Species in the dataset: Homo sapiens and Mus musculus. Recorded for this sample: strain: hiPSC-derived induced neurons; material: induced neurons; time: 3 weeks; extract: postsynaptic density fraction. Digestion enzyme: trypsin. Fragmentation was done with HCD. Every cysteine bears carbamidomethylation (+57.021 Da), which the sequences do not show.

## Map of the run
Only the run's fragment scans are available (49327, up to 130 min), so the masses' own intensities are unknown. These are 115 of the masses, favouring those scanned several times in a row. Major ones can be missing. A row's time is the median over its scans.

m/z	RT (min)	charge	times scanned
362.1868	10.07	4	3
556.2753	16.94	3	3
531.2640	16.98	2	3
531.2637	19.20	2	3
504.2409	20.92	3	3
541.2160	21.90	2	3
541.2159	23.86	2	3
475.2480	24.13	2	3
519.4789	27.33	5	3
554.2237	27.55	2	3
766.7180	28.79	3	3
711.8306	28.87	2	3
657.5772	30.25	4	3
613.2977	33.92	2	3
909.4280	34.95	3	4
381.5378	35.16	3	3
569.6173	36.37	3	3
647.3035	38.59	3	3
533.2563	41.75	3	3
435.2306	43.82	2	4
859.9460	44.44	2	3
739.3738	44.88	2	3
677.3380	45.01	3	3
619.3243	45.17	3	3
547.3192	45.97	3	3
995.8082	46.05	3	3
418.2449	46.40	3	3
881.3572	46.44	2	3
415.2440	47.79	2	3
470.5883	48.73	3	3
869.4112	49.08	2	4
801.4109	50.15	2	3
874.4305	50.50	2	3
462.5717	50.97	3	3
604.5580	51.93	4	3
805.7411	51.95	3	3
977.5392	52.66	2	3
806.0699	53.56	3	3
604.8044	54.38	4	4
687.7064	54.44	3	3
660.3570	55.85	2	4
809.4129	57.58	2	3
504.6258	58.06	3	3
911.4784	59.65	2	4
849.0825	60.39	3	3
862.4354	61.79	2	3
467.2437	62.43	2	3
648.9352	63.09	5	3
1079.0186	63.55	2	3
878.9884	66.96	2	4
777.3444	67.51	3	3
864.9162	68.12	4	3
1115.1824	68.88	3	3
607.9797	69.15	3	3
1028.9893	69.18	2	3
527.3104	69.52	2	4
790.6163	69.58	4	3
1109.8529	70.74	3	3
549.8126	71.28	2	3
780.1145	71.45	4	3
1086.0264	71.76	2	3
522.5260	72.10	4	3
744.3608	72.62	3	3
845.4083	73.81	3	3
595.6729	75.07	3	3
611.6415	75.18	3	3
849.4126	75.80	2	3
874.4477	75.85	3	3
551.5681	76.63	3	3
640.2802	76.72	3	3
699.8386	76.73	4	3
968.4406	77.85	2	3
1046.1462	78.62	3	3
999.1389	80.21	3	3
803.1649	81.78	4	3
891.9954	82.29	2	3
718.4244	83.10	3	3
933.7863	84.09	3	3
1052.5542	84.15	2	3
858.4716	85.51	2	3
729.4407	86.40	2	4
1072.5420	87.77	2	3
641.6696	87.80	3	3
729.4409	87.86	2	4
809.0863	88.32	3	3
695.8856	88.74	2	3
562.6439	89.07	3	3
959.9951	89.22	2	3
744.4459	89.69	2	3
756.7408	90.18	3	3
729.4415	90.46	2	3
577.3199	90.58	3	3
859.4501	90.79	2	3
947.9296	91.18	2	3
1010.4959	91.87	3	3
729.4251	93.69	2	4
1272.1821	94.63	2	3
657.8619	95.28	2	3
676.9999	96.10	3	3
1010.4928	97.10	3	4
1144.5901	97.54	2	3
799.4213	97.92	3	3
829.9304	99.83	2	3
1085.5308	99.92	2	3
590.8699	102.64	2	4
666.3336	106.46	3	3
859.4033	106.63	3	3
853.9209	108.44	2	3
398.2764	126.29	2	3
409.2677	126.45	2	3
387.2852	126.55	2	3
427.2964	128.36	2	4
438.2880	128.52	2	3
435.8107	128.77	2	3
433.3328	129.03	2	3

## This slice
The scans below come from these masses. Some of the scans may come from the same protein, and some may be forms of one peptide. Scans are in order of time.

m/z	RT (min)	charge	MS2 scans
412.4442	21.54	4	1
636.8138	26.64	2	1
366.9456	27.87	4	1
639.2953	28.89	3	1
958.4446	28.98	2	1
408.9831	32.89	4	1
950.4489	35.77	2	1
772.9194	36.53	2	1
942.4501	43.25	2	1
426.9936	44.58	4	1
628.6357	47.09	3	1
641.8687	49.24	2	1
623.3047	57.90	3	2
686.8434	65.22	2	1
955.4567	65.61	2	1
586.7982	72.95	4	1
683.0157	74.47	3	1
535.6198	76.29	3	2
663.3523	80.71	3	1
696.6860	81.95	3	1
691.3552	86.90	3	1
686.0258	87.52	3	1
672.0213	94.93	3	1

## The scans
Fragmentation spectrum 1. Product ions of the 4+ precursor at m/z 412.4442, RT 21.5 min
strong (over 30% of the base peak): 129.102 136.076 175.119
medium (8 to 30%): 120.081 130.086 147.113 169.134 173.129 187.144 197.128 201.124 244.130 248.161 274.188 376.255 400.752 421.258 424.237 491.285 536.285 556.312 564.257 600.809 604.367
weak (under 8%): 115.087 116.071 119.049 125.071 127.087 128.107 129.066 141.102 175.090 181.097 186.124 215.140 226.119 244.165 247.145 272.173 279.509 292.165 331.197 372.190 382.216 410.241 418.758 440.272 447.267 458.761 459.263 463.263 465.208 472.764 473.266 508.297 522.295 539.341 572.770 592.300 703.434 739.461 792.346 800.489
Peak labels:
y1 +R	175.119
y2 +V	274.188
y3 +F	421.258
y10^2+	572.770
y7-NH3	792.346
y8-NH3^2+	465.208
y10-NH3^2+	564.257
a2	175.090
immonium F	120.081
Sequence: MAGKDPTHGCGNFVR
Reliability: very likely
Source protein: Semaphorin-3C (SEMA3C, Q99985)

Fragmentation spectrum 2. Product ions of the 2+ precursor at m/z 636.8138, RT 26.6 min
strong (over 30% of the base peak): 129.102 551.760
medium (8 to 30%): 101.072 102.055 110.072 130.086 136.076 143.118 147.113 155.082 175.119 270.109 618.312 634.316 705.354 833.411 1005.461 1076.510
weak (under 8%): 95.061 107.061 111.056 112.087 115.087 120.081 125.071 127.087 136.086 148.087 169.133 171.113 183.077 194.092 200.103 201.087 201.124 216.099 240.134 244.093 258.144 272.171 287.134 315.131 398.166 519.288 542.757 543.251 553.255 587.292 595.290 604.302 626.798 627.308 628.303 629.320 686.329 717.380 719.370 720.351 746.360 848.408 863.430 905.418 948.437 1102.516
Peak labels:
y1 +R	175.119
y5	519.288
y6 +D	634.316
y7 +A	705.354
y8 +Q	833.411
y9 +D	948.437
y10 +G	1005.461
y11 +P	1102.516
y11^2+	551.760
b2 +GL	171.113
y11-H2O^2+	542.757
y11-NH3^2+	543.251
a2	143.118
precursor-NH3^2+	628.303
internal-PG-CO	127.087
internal-PG	155.082
internal-QA	200.103
internal-DQ-CO	216.099
internal-DQ	244.093
internal-PGD	270.109
internal-DQA	315.131
internal-PGDQ	398.166
immonium Q	101.072
immonium R-NH3	112.087
Sequence: GLPGDQADTAATR
Reliability: near certain
Source protein: Transmembrane protein 74 (TMEM74, Q96NL1)

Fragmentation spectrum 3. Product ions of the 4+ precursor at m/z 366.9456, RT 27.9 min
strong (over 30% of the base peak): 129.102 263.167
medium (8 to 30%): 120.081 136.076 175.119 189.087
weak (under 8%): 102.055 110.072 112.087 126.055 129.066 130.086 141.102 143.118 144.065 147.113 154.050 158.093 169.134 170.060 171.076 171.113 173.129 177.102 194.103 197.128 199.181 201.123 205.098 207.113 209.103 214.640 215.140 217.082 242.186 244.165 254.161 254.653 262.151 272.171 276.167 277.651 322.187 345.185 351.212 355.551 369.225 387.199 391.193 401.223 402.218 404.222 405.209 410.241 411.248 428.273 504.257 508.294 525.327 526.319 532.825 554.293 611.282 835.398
Peak labels:
y1 +R	175.119
y3 +PR	428.273
y3^2+	214.640
y4 +P	525.327
y4^2+	263.167
y8^2+	504.257
y11^4+ +EIK	345.185
b2 +SE	217.082
y1-NH3	158.093
y3-NH3	411.248
y4-NH3	508.294
y4-NH3^2+	254.653
a2	189.087
internal-GF-CO	177.102
internal-GF	205.098
internal-IK	242.186
internal-PR	254.161
internal-PPR	351.212
immonium E	102.055
immonium R-NH3	112.087
immonium F	120.081
immonium Y	136.076
Sequence: SEIKGFYDPPRR
Reliability: near certain
Source protein: Heterogeneous nuclear ribonucleoprotein H3 (HNRNPH3, P31942)

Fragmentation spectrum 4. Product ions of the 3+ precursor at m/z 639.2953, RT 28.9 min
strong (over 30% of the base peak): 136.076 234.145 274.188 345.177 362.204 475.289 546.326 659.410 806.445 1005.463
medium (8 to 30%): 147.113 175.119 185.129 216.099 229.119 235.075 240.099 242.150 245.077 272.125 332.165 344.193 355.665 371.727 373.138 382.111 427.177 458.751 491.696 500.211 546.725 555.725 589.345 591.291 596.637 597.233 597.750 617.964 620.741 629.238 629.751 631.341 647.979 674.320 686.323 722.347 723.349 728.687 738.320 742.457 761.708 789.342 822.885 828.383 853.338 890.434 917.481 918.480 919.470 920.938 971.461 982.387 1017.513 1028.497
Peak labels:
y1 +K	147.113
y2 +S	234.145
y3 +Q	362.204
y4 +I	475.289
y5 +A	546.326
y6 +L	659.410
y7 +M(ox)	806.445
b3 +M(diox)SM	382.111
b6 +KEV	738.320
b7 +D	853.338
b7^2+	427.177
b8 +E	982.387
b8^2+	491.696
b9^2+ +Q	555.725
b10^2+ +M(ox)	629.238
y3-H2O	344.193
y3-NH3	345.177
y8-NH3	917.481
y8-H2O^2+	458.751
b9-H2O^2+	546.725
precursor-CH4SO^3+	617.964
internal-LA	185.129
internal-QS	216.099
internal-EV	229.119
internal-IQ	242.150
internal-DE	245.077
internal-M(ox)LA	332.165
internal-DEQ	373.138
Sequence: M(diox)SMKEVDEQM(ox)LAIQSK
Reliability: toss-up
Alternative assignments: MSM(diox)KEVDEQM(ox)LAIQSK [long shot]
The site of the modification is ambiguous.
Source protein: Tubulin beta-3 chain (TUBB3, Q13509) (or a close relative)

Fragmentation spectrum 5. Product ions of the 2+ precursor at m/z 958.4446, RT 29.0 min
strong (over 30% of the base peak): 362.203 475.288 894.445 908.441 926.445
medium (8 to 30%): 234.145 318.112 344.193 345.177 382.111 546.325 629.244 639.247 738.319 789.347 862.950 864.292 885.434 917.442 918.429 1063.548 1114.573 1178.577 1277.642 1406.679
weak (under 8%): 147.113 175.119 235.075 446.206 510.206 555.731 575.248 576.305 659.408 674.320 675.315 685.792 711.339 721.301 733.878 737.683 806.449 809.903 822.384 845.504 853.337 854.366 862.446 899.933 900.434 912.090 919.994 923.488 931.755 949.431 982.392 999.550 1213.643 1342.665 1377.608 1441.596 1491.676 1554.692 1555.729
Peak labels:
y1 +K	147.113
y2 +S	234.145
y3 +Q	362.203
y4 +I	475.288
y5 +A	546.325
y6 +L	659.408
y7 +M(ox)	806.449
y9 +EQ	1063.548
y10 +D	1178.577
y11 +V	1277.642
y12 +E	1406.679
b3 +MSM(diox)	382.111
b4 +K	510.206
b5 +E	639.247
b6 +V	738.319
b7 +D	853.337
b8 +E	982.392
b9^2+ +Q	555.731
b10^2+ +M(ox)	629.244
b11^2+ +L	685.792
b12 +A	1441.596
b12^2+	721.301
b13 +I	1554.692
y3-H2O	344.193
y3-NH3	345.177
y9-CH4SO	999.550
y10-CH4SO	1114.573
y11-CH4SO	1213.643
b12-CH4SO	1377.608
precursor-CH4SO^2+	926.445
precursor-H2O^2+	949.431
Sequence: MSM(diox)KEVDEQM(ox)LAIQSK
Reliability: toss-up
Alternative assignments: M(diox)SMKEVDEQM(ox)LAIQSK [toss-up]
The site of the modification is ambiguous.
Source protein: Tubulin beta-3 chain (TUBB3, Q13509) (or a close relative)

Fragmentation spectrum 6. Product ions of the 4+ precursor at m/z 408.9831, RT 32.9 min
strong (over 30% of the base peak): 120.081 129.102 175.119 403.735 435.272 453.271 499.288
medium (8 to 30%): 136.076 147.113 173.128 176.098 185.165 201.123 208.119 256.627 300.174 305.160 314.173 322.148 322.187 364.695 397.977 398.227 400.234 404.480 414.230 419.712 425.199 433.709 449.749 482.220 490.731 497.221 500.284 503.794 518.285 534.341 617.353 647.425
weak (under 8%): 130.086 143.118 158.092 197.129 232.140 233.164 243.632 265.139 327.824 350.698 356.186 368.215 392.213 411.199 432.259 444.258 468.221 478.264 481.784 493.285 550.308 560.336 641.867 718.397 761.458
Peak labels:
y1 +R	175.119
y2 +G	232.140
y3^3+ +R	130.086
y6^2+ +TVF	368.215
y7^2+ +A	403.735
y8^2+ +V	453.271
y9^2+ +T	503.794
y10^2+ +L	560.336
y11^2+ +Y	641.867
y13^3+ +GR	499.288
b3^2+ +HGR	176.098
b5^2+ +YL	314.173
b6^2+ +T	364.695
b7^2+ +V	414.230
b8^2+ +A	449.749
y1-NH3	158.092
y4-NH3	518.285
y5-NH3	617.353
y6-NH3	718.397
b4-NH3	497.221
b6-NH3^2+	356.186
precursor-H2O^4+	404.480
internal-TV-CO	173.128
internal-TV	201.123
immonium F	120.081
immonium Y	136.076
Sequence: HGRYLTVATVFRGR
Reliability: near certain
Source protein: Tubulin beta-3 chain (TUBB3, Q13509)

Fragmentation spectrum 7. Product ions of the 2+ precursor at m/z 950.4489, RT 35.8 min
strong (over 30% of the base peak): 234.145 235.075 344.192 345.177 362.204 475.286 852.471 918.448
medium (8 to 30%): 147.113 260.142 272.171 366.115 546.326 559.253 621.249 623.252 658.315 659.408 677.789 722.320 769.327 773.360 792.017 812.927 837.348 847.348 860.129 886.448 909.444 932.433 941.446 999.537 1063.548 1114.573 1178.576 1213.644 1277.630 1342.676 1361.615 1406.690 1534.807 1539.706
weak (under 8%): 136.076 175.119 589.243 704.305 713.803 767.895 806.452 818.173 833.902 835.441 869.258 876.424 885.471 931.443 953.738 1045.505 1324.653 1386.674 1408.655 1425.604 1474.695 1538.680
Peak labels:
y1 +K	147.113
y2 +S	234.145
y3 +Q	362.204
y4 +I	475.286
y5 +A	546.326
y6 +L	659.408
y7 +M(ox)	806.452
y9 +EQ	1063.548
y10 +D	1178.576
y11 +V	1277.630
y12 +E	1406.690
y13^2+ +K	767.895
b2 +M(ox)S	235.075
b3 +M	366.115
b5 +KE	623.252
b6 +V	722.320
b7 +D	837.348
b10^2+ +EQM(ox)	621.249
b11^2+ +L	677.789
b12 +A	1425.604
b13 +I	1538.680
y3-H2O	344.192
y3-NH3	345.177
y10-CH4SO	1114.573
y11-CH4SO	1213.644
b5-CH4SO	559.253
b6-H2O	704.305
b12-CH4SO	1361.615
b13-CH4SO	1474.695
precursor-CH4SO^2+	918.448
precursor-H2O^2+	941.446
internal-MK	260.142
Sequence: M(ox)SMKEVDEQM(ox)LAIQSK
Reliability: very likely
Source protein: Tubulin beta-3 chain (TUBB3, Q13509) (or a close relative)

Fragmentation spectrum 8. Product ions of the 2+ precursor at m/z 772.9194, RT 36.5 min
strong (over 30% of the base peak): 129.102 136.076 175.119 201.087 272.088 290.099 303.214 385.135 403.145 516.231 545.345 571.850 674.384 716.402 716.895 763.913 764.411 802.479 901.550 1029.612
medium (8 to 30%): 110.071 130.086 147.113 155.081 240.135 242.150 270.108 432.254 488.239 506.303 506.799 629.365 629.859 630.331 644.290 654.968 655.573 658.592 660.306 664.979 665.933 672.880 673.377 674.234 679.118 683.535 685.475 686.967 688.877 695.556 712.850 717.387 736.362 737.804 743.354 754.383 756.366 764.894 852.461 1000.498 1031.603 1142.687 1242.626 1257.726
Peak labels:
y1 +R	175.119
y2 +K	303.214
y3 +E	432.254
y4 +L	545.345
y5 +E	674.384
y6 +K	802.479
y7 +V	901.550
y8 +Q	1029.612
y9 +I	1142.687
y9^2+	571.850
y10 +D	1257.726
y10^2+	629.365
y11^2+ +S	672.880
y12^2+ +S	716.402
b2 +(ac)-AS	201.087
b4 +SD	403.145
b5 +I	516.231
b6 +Q	644.290
b7 +V	743.354
b9 +KE	1000.498
b11 +LE	1242.626
y8-H2O^2+	506.303
y8-NH3^2+	506.799
b3-H2O	270.108
b4-H2O	385.135
a5	488.239
precursor-H2O^2+	763.913
precursor-NH3^2+	764.411
internal-IQ	242.150
internal-SSD-H2O	272.088
internal-SSD	290.099
y11^2+ isotope	673.377
Sequence: (ac)-ASSDIQVKELEKR
Reliability: near certain
Source protein: Stathmin (STMN1, P16949)

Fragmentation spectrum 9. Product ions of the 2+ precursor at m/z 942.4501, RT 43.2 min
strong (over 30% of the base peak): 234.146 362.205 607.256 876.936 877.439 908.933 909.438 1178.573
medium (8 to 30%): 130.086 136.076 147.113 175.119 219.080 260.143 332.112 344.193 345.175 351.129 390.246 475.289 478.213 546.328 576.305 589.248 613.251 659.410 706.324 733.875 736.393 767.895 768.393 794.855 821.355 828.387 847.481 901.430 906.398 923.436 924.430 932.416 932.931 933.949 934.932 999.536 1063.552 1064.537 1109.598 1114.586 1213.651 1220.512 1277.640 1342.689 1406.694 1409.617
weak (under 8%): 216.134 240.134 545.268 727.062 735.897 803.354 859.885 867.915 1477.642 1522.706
Compared with scan 7, the neutral mass is about 16.00 Da lighter. The peaks in common include scan 7's y4, y5, y6, y9, y10, y11, y12 and y13^2+. Moved by the same mass, divided by the ion's charge: scan 7's b2 to 219.080, b5 to 607.256, b6 to 706.324, b7 to 821.355, b10^2+ to 613.251.
Peak labels:
y1 +K	147.113
y2 +S	234.146
y3 +Q	362.205
y4 +I	475.289
y5 +A	546.328
y6 +L	659.410
y9 +EQM(ox)	1063.552
y10 +D	1178.573
y11 +V	1277.640
y12 +E	1406.694
y13^2+ +K	767.895
y15^2+ +SM	876.936
b2 +MS	219.080
b4 +MK	478.213
b5 +E	607.256
b6 +V	706.324
b7 +D	821.355
b10^2+ +EQM(ox)	613.251
b12 +LA	1409.617
b13 +I	1522.706
y1-NH3	130.086
y2-H2O	216.134
y3-H2O	344.193
y3-NH3	345.175
y11-CH4SO	1213.651
y12-CH4SO	1342.689
y13-CH4SO^2+	735.897
y15-H2O^2+	867.915
b3-H2O	332.112
b5-H2O	589.248
b7-H2O	803.354
precursor-NH3^2+	933.949
internal-MK	260.143
y13-CH4SO^2+ isotope	736.393
y13^2+ isotope	768.393
y15^2+ isotope	877.439
Sequence: MSMKEVDEQM(ox)LAIQSK
Reliability: near certain
Source protein: Tubulin beta-3 chain (TUBB3, Q13509) (or a close relative)

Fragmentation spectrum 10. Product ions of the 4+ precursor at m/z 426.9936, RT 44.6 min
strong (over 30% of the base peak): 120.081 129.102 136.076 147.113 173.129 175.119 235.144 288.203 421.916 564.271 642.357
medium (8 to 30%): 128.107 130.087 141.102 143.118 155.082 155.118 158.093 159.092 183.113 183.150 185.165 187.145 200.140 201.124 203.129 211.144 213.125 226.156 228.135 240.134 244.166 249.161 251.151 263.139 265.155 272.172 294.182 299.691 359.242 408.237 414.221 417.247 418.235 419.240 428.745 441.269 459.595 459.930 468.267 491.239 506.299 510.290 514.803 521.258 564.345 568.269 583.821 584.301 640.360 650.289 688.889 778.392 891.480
Peak labels:
y1 +R	175.119
y4 +SCV	521.258
y5 +E	650.289
y6 +K	778.392
y7 +L	891.480
y8^2+ +K	510.290
y9^2+ +F	583.821
y10^2+ +I	640.360
y11^2+ +P	688.889
y11^3+	459.595
y1-NH3	158.093
immonium F	120.081
y11^3+ isotope	459.930
Sequence: TNLPIFKLKESCVR
Reliability: near certain
Source protein: Sorting nexin-12 (SNX12, Q9UMY4)

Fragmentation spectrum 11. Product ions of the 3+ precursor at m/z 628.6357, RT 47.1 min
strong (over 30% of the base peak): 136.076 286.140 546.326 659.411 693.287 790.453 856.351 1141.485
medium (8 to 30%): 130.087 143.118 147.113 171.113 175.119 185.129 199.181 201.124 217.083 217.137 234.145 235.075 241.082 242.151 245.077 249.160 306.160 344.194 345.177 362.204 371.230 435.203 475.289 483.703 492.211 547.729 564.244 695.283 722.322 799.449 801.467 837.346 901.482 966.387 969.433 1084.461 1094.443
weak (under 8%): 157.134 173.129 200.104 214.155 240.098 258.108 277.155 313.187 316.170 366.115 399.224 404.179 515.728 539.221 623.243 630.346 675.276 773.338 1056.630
Same neutral mass as scan 9, in a different charge state, but 4 min later. A modification may sit on another residue here, which would move the fragments between the two sites. Shared peaks include that scan's y1, y2, y3, y4, y5 and y6.
Peak labels:
y1 +K	147.113
y2 +S	234.145
y3 +Q	362.204
y4 +I	475.289
y5 +A	546.326
y6 +L	659.411
y7 +M	790.453
b2 +M(ox)S	235.075
b3 +M	366.115
b6 +KEV	722.322
b7 +D	837.346
b8 +E	966.387
b8^2+	483.703
b9 +Q	1094.443
b9^2+	547.729
y1-NH3	130.087
y3-H2O	344.194
y3-NH3	345.177
y8-NH3	901.482
b9-NH3^2+	539.221
internal-AIQ	313.187
internal-MLA	316.170
Sequence: M(ox)SMKEVDEQMLAIQSK
Reliability: very likely
Alternative assignments: MSM(ox)KEVDEQMLAIQSK [long shot]
The site of the modification is ambiguous.
Source protein: Tubulin beta-3 chain (TUBB3, Q13509) (or a close relative)
Another precursor seems to contribute: LGDLYEEEMR, charge 2, m/z 627.79; its peaks: b2 171.113, y1 175.119, b3 286.140, y2 306.160, b4 399.224, y3 435.203, y4 564.244, y5 693.287, y6 856.351, y7 969.433, y8 1084.461, y9 1141.485

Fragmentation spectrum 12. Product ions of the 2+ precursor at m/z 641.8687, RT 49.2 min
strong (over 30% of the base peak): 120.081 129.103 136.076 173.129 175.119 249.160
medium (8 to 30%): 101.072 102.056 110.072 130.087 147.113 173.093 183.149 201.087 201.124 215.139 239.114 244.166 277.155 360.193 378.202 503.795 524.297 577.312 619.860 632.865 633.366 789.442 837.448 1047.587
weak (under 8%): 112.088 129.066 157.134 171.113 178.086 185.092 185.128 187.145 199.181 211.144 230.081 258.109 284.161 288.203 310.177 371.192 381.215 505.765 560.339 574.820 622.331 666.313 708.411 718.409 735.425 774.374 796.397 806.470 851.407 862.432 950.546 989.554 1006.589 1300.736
Relative to scan 6, the neutral mass is about 350.18 Da lighter. Recurring here: scan 6's y1, y9^2+ and y10^2+.
Peak labels:
y1 +R	175.119
y6	735.425
y7 +A	806.470
y9 +TV	1006.589
y9^2+	503.795
y10^2+ +L	560.339
b2 +YL	277.155
b3 +T	378.202
y6-NH3	718.409
y7-NH3	789.442
y9-NH3	989.554
b3-H2O	360.193
a2	249.160
precursor-H2O^2+	632.865
precursor-NH3^2+	633.366
internal-VA	171.113
internal-AT	173.093
internal-TV-CO	173.129
internal-LT-CO	187.145
internal-TV	201.124
internal-LT	215.139
immonium R-NH3	112.088
immonium F	120.081
immonium Y	136.076
Sequence: YLTVATVFRGR
Reliability: near certain
Source protein: Tubulin beta-3 chain (TUBB3, Q13509)

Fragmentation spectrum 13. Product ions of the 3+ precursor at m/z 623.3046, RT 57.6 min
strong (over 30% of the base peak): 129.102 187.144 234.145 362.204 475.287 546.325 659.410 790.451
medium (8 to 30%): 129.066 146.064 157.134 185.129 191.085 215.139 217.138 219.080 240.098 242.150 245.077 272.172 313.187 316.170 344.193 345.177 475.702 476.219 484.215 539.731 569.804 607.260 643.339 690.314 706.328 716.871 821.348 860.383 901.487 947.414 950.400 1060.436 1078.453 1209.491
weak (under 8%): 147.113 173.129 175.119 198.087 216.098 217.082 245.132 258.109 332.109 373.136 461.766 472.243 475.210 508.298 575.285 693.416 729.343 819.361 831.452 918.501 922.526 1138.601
Against scan 11, this peptide measures about 15.99 Da lighter. The peaks in common include scan 11's y1, y2, y3, y4, y5, y6 and y7. Moved by the same mass, divided by the ion's charge: that scan's b2 to 219.080, b6 to 706.328, b7 to 821.348, b8 to 950.400, b8^2+ to 475.702.
Peak labels:
y1 +K	147.113
y2 +S	234.145
y3 +Q	362.204
y4 +I	475.287
y5 +A	546.325
y6 +L	659.410
y7 +M	790.451
y8 +Q	918.501
b2 +MS	219.080
b5 +MKE	607.260
b6 +V	706.328
b7 +D	821.348
b8 +E	950.400
b8^2+	475.702
b9 +Q	1078.453
b9^2+	539.731
b10 +M	1209.491
y1-H2O	129.102
y3-H2O	344.193
y3-NH3	345.177
y8-NH3	901.487
b3-H2O	332.109
b9-H2O	1060.436
a2	191.085
internal-LA-CO	157.134
internal-LA	185.129
internal-QS-H2O	198.087
internal-QS	216.098
internal-DE-CO	217.082
internal-ML-CO	217.138
internal-EQ-H2O	240.098
internal-IQ	242.150
internal-DE	245.077
internal-ML	245.132
internal-EQ	258.109
internal-AIQ	313.187
internal-MLA	316.170
internal-DEQ	373.136
internal-KEVD	472.243
internal-SMKE	476.219
Sequence: MSMKEVDEQMLAIQSK
Reliability: near certain
Source protein: Tubulin beta-3 chain (TUBB3, Q13509) (or a close relative)

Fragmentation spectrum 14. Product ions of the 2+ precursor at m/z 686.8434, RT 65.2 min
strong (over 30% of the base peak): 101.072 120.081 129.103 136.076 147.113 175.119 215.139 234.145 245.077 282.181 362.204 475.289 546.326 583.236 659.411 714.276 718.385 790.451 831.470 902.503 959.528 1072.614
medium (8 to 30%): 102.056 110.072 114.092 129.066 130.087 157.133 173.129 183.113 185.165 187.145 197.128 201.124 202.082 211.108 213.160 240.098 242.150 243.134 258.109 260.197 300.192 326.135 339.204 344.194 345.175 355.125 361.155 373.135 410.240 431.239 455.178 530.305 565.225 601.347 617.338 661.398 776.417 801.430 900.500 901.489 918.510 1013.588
Relative to scan 13, the neutral mass is about 495.22 Da lighter. Shared peaks include that scan's y1, y2, y3, y4, y5, y6, y7 and y8. Moved by the same mass: scan 13's b7 to 326.135 (b3 here), b8 to 455.178 (b4 here), b9 to 583.236 (b5 here), b10 to 714.276 (b6 here).
Peak labels:
y1 +K	147.113
y2 +S	234.145
y3 +Q	362.204
y4 +I	475.289
y5 +A	546.326
y6 +L	659.411
y7 +M	790.451
y8 +Q	918.510
b3 +EVD(-h2o)	326.135
b4 +E	455.178
b5 +Q	583.236
b6 +M	714.276
y1-H2O	129.103
y1-NH3	130.087
y3-H2O	344.194
y3-NH3	345.175
y8-H2O	900.500
y8-NH3	901.489
b2-H2O	211.108
b5-H2O	565.225
a1	102.056
a2	201.124
internal-D(-h2o)EQ	355.125
immonium Q	101.072
Sequence: EVD(-h2o)EQMLAIQSK
Reliability: toss-up
Alternative assignments: EVDE(-h2o)QMLAIQSK [long shot]; E(-h2o)VDEQMLAIQSK [long shot]
The site of the modification is ambiguous.
Source protein: Tubulin beta-3 chain (TUBB3, Q13509) (or a close relative)

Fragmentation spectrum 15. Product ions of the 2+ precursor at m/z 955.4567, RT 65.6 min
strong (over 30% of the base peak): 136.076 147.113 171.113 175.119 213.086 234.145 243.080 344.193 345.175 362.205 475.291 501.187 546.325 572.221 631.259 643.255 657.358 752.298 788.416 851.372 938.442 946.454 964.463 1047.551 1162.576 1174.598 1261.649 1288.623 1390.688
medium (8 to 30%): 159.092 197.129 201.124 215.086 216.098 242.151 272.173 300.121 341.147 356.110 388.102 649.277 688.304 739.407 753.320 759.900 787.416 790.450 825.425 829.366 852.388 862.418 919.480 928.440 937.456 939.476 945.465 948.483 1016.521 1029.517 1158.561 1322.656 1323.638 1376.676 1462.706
Relative to scan 7, the neutral mass is about 10.02 Da heavier. Shared peaks include scan 7's y1, y2, y3, y4 and y5.
Peak labels:
y1 +K	147.113
y2 +S	234.145
y3 +Q	362.205
y4 +I	475.291
y5 +A	546.325
y7 +ML	790.450
y9 +EQ	1047.551
y10 +D	1162.576
y11 +V	1261.649
y12 +E	1390.688
y13^2+ +K	759.900
y14^2+ +M	825.425
b5	649.277
y3-H2O	344.193
y3-NH3	345.175
b2-H2O	243.080
b5-H2O	631.259
precursor-H2O^2+	946.454
Sequence: (+26)-M(ox)SMKEVDEQMLAIQSK
Reliability: very likely
Source protein: Tubulin beta-3 chain (TUBB3, Q13509) (or a close relative)

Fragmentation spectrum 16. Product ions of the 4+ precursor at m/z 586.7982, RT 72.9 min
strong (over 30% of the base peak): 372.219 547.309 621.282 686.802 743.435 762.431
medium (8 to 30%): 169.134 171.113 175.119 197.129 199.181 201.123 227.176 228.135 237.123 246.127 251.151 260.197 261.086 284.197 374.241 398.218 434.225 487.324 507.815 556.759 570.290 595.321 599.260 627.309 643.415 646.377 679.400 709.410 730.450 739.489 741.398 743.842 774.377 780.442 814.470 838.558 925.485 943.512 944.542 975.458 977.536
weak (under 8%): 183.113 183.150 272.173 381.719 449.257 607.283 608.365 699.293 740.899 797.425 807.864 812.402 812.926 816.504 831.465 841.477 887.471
Peak labels:
y2 +LK	260.197
y3 +N	374.241
y4 +I	487.324
y6 +GV	643.415
y7 +S	730.450
b7	812.402
b8 +Y	975.458
b9^2+ +H	556.759
b10^2+ +E	621.282
b11^2+ +M	686.802
b13^2+ +IE	807.864
y8-H2O	841.477
Sequence: (+26)-TREGNDLYHEMIESGVINLK
Reliability: likely
Source protein: ATP synthase F(1) complex subunit beta, mitochondrial (ATP5F1B, P06576), if the peptide is right

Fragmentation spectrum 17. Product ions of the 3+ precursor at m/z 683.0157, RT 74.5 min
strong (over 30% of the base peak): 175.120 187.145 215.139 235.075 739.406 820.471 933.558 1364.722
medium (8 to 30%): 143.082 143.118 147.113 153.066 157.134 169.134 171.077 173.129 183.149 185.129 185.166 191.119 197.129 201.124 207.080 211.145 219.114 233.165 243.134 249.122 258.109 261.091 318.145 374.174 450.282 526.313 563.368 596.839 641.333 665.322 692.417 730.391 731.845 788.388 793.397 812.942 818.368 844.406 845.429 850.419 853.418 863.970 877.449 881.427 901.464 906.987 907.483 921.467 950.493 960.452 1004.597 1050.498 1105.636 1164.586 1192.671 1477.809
Peak labels:
y1 +R	175.120
y3 +FK	450.282
y4 +L	563.368
y5 +E	692.417
y6 +Q	820.471
y7 +I	933.558
y8 +A	1004.597
y9 +T	1105.636
y10 +S	1192.671
y10^2+	596.839
y12 +GN(deam)	1364.722
y13 +I	1477.809
y13^2+	739.406
y14^2+ +F	812.942
y16^2+ +ST	906.987
y17^2+ +S	950.493
b2 +M(ox)S	235.075
b2-CH4SO	171.077
b3-CH4SO	258.109
a2	207.080
y16^2+ isotope	907.483
Sequence: M(ox)SSTFIGN(deam)STAIQELFKR
Reliability: near certain
Source protein: Tubulin beta-3 chain (TUBB3, Q13509)

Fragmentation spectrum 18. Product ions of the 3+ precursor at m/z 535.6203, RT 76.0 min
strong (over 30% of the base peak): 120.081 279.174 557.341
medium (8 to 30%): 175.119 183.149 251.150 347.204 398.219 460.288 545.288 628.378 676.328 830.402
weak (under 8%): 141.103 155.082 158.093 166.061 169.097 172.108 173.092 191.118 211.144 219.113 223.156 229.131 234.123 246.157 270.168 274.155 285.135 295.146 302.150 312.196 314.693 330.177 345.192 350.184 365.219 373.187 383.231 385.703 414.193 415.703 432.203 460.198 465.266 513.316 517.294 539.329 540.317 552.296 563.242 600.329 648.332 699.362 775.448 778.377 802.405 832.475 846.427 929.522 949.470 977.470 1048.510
Peak labels:
y1 +R	175.119
y2 +A	246.157
y3 +T	347.204
y4 +L	460.288
y5 +P	557.341
y5^2+	279.174
y6 +A	628.378
y6^2+	314.693
y7 +F	775.448
y8 +G	832.475
y9 +P	929.522
y9^2+	465.266
b2 +LH	251.150
b3 +F	398.219
b4 +F	545.288
b5 +M	676.328
b7 +PG	830.402
b7^2+	415.703
b8 +F	977.470
b9 +A	1048.510
y1-NH3	158.093
y2-NH3	229.131
y3-NH3	330.177
y5-H2O	539.329
y5-NH3	540.317
y5-H2O^2+	270.168
a2	223.156
a4	517.294
a5	648.332
a7	802.405
a8	949.470
internal-AP-CO	141.103
internal-PG	155.082
internal-AP	169.097
internal-TA	173.092
internal-PL-CO	183.149
internal-FA-CO	191.118
internal-PL	211.144
internal-FA	219.113
internal-HF	285.135
internal-FF	295.146
internal-PGF	302.150
internal-PGFA	373.187
internal-APLT	383.231
internal-HFF	432.203
internal-HFFM	563.242
immonium F	120.081
Sequence: LHFFMPGFAPLTAR
Reliability: near certain
Source protein: Tubulin beta-3 chain (TUBB3, Q13509) (or a close relative)

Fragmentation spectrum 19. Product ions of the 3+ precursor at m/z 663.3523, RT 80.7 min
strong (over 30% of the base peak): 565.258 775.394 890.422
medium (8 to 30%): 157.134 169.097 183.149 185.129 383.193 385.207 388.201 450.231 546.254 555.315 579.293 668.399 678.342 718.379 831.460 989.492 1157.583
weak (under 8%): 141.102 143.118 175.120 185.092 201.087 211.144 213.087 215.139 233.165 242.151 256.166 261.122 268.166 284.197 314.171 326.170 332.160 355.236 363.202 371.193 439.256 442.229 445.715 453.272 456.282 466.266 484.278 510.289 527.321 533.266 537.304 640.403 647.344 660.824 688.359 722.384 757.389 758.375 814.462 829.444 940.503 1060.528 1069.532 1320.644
Peak labels:
y1 +R	175.120
y3 +TS	363.202
y4 +S	450.231
y5 +D	565.258
y6 +L	678.342
y7 +P	775.394
y7^2+	388.201
y8 +D	890.422
y8^2+	445.715
y9 +V	989.492
y10 +A	1060.528
y11 +P	1157.583
y11^2+	579.293
y12 +Y	1320.644
y12^2+	660.824
b2 +AI	185.129
b3 +A	256.166
b4 +E	385.207
b6 +LG	555.315
b7 +I	668.399
b8 +Y	831.460
y7-H2O	757.389
y7-NH3	758.375
b6-H2O	537.304
a2	157.134
a6	527.321
a7	640.403
internal-PA-CO	141.102
internal-PA	169.097
internal-PL-CO	183.149
internal-DP-CO	185.092
internal-AE	201.087
internal-PL	211.144
internal-DP	213.087
internal-YP	261.122
internal-PAV	268.166
internal-LGI	284.197
internal-IAE	314.171
internal-DPL	326.170
internal-YPA	332.160
internal-AELG	371.193
internal-PAVD	383.193
Sequence: AIAELGIYPAVDPLDSTSR
Reliability: near certain
Source protein: ATP synthase F(1) complex subunit beta, mitochondrial (ATP5F1B, P06576)

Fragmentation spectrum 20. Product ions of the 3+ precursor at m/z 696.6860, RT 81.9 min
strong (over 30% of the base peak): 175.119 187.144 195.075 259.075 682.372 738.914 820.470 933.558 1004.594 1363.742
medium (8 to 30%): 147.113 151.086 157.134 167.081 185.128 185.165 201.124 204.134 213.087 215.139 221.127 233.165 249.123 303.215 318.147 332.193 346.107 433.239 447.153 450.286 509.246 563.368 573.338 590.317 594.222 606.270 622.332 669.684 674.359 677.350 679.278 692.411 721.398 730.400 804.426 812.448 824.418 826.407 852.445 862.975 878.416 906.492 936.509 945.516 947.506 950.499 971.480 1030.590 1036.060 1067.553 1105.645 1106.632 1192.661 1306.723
Against scan 17, the neutral mass is about 41.01 Da heavier. Shared peaks include that scan's y3, y4, y5, y6, y7, y8, y9 and y10.
Peak labels:
y1 +R	175.119
y2 +K	303.215
y3 +F	450.286
y4 +L	563.368
y5 +E	692.411
y6 +Q	820.470
y7 +I	933.558
y8 +A	1004.594
y9 +T	1105.645
y10 +S	1192.661
y11 +N	1306.723
y12 +G	1363.742
y12^2+	682.372
y13^2+ +I	738.914
y14^2+ +F	812.448
y15^2+ +T	862.975
y16^2+ +S	906.492
y13-NH3^2+	730.400
b2-CH4SO	213.087
b2-H2O	259.075
b3-H2O	346.107
b4-H2O	447.153
b5-H2O	594.222
internal-AI-CO	157.134
internal-AI	185.128
internal-TF-CO	221.127
internal-TF	249.123
Sequence: (ac)-M(ox)SSTFIGNSTAIQELFKR
Reliability: very likely
Source protein: Tubulin beta-3 chain (TUBB3, Q13509)

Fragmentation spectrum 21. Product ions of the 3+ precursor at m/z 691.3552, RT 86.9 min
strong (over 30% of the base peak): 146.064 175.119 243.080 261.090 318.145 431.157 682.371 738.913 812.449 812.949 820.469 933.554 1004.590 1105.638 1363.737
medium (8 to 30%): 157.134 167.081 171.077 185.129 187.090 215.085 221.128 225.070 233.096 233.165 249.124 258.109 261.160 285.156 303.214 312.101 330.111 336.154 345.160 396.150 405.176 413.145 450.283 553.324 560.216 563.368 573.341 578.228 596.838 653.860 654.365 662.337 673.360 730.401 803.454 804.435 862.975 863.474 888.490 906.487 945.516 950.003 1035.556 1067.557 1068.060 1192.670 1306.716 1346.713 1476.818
Compared with scan 20, the neutral mass is about 15.99 Da lighter. The peaks in common include that scan's y10, y11, y12, y12^2+, y13^2+, y14^2+, y15^2+ and y16^2+.
Peak labels:
y1 +R	175.119
y2 +K	303.214
y3 +F	450.283
y4 +L	563.368
y6 +QE	820.469
y7 +I	933.554
y8 +A	1004.590
y9 +T	1105.638
y9^2+	553.324
y10 +S	1192.670
y10^2+	596.838
y11 +N	1306.716
y11^2+	653.860
y12 +G	1363.737
y12^2+	682.371
y13 +I	1476.818
y13^2+	738.913
y14^2+ +F	812.449
y15^2+ +T	862.975
y16^2+ +S	906.487
y17^2+ +S	950.003
b2 +(ac)-MS	261.090
y12-NH3	1346.713
y12-H2O^2+	673.360
y13-NH3^2+	730.401
b2-H2O	243.080
b3-H2O	330.111
b4-H2O	431.157
b5-H2O	578.228
a1	146.064
a2	233.096
internal-AI-CO	157.134
internal-AI	185.129
internal-TF-CO	221.128
internal-FI-CO	233.165
internal-TF	249.124
internal-QE	258.109
internal-FI	261.160
internal-IGN	285.156
internal-STF-H2O	318.145
internal-STF	336.154
y11^2+ isotope	654.365
y14^2+ isotope	812.949
y15^2+ isotope	863.474
Sequence: (ac)-MSSTFIGNSTAIQELFKR
Reliability: very likely
Source protein: Tubulin beta-3 chain (TUBB3, Q13509)

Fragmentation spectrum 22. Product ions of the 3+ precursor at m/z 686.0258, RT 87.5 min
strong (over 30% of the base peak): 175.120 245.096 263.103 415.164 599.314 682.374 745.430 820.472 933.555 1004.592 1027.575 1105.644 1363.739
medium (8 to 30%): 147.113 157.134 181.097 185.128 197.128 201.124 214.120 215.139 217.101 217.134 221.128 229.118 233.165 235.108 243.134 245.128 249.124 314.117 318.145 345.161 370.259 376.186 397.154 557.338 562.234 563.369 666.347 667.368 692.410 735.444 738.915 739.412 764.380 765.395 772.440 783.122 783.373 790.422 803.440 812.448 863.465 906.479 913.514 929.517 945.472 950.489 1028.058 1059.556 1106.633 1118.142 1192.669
Compared with scan 21, the neutral mass is about 15.99 Da lighter. The peaks in common include that scan's y7, y8, y9, y10, y12, y12^2+, y13^2+ and y14^2+. Moved by the same mass: that scan's b2 to 245.096.
Peak labels:
y1 +R	175.120
y4 +LFK	563.369
y5 +E	692.410
y6 +Q	820.472
y7 +I	933.555
y8 +A	1004.592
y9 +T	1105.644
y10 +S	1192.669
y12 +GN	1363.739
y12^2+	682.374
y13^2+ +I	738.915
y14^2+ +F	812.448
b2 +(+26)-MS	245.096
y3-NH3^2+	217.134
y6-NH3	803.440
b3-H2O	314.117
b4-H2O	415.164
b5-H2O	562.234
a2	217.101
internal-AI-CO	157.134
internal-AI	185.128
internal-EL-CO	215.139
internal-TF-CO	221.128
internal-EL	243.134
internal-TF	249.124
y13^2+ isotope	739.412
Sequence: (+26)-MSSTFIGNSTAIQELFKR
Reliability: likely
Source protein: Tubulin beta-3 chain (TUBB3, Q13509), if the peptide is right

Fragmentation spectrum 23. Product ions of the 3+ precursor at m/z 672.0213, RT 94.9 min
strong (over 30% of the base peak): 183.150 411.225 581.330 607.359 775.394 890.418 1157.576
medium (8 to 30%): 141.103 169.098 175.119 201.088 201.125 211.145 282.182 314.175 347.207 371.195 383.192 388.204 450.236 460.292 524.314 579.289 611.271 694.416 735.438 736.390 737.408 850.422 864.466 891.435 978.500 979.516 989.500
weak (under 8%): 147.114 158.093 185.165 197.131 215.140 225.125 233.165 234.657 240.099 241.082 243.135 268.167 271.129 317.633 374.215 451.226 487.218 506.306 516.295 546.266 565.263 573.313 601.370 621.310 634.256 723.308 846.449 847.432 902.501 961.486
Against scan 19, the neutral mass is about 26.01 Da heavier. Shared peaks include scan 19's y4, y5, y7, y7^2+, y8, y9, y11 and y11^2+. Moved by the same mass: that scan's b6 to 581.330, b7 to 694.416.
Peak labels:
y1 +R	175.119
y4 +STS	450.236
y5 +D	565.263
y7 +PL	775.394
y7^2+	388.204
y8 +D	890.418
y9 +V	989.500
y11 +PA	1157.576
y11^2+	579.289
b2 +(+26)-AI	211.145
b3 +A	282.182
b4 +E	411.225
b5 +L	524.314
b6 +G	581.330
b7 +I	694.416
y1-NH3	158.093
b5-H2O	506.306
a2	183.150
internal-PA-CO	141.103
internal-PA	169.098
internal-AE	201.088
internal-EL-CO	215.140
internal-EL-H2O	225.125
internal-EL	243.135
internal-PAV	268.167
internal-IAE	314.175
internal-AELG	371.195
internal-PAVD	383.192
Sequence: (+26)-AIAELGIYPAVDPLDSTSR
Reliability: very likely
Source protein: ATP synthase F(1) complex subunit beta, mitochondrial (ATP5F1B, P06576)

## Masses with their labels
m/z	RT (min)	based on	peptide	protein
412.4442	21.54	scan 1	MAGKDPTHGCGNFVR	SEMA3C
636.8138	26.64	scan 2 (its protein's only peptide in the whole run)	GLPGDQADTAATR	TMEM74 (rests on one peptide)
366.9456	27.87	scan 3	SEIKGFYDPPRR	HNRNPH3
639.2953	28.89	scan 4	M(diox)SMKEVDEQM(ox)LAIQSK (site uncertain)	TUBB3 (or a close relative)
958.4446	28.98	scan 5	MSM(diox)KEVDEQM(ox)LAIQSK (site uncertain)	TUBB3 (or a close relative)
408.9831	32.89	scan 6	HGRYLTVATVFRGR	TUBB3
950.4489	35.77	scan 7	M(ox)SMKEVDEQM(ox)LAIQSK	TUBB3 (or a close relative)
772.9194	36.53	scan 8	(ac)-ASSDIQVKELEKR	STMN1
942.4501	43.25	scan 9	MSMKEVDEQM(ox)LAIQSK	TUBB3 (or a close relative)
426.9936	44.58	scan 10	TNLPIFKLKESCVR	SNX12
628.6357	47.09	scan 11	M(ox)SMKEVDEQMLAIQSK (site uncertain)	TUBB3 (or a close relative)
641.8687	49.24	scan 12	YLTVATVFRGR	TUBB3
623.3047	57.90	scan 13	MSMKEVDEQMLAIQSK	TUBB3 (or a close relative)
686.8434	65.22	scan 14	EVD(-h2o)EQMLAIQSK (site uncertain)	TUBB3 (or a close relative)
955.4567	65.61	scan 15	(+26)-M(ox)SMKEVDEQMLAIQSK	TUBB3 (or a close relative)
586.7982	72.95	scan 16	(+26)-TREGNDLYHEMIESGVINLK (uncertain)	ATP5F1B, if the peptide is right
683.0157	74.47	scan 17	M(ox)SSTFIGN(deam)STAIQELFKR	TUBB3
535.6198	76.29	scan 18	LHFFMPGFAPLTAR	TUBB3 (or a close relative)
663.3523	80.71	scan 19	AIAELGIYPAVDPLDSTSR	ATP5F1B
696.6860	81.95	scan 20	(ac)-M(ox)SSTFIGNSTAIQELFKR	TUBB3
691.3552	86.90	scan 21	(ac)-MSSTFIGNSTAIQELFKR	TUBB3
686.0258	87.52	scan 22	(+26)-MSSTFIGNSTAIQELFKR (uncertain)	TUBB3, if the peptide is right
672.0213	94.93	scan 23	(+26)-AIAELGIYPAVDPLDSTSR	ATP5F1B

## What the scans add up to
- Scans 4, 5, 6, 7, 9, 11, 12, 13, 14, 15, 17, 18, 20 and 21: 6 peptides of Tubulin beta-3 chain (TUBB3, Q13509). These scans cover residues 263-276, 307-336 and 363-380 of its 450 residues. 3 of the peptides could also come from a close relative. Scan 22 may belong here too.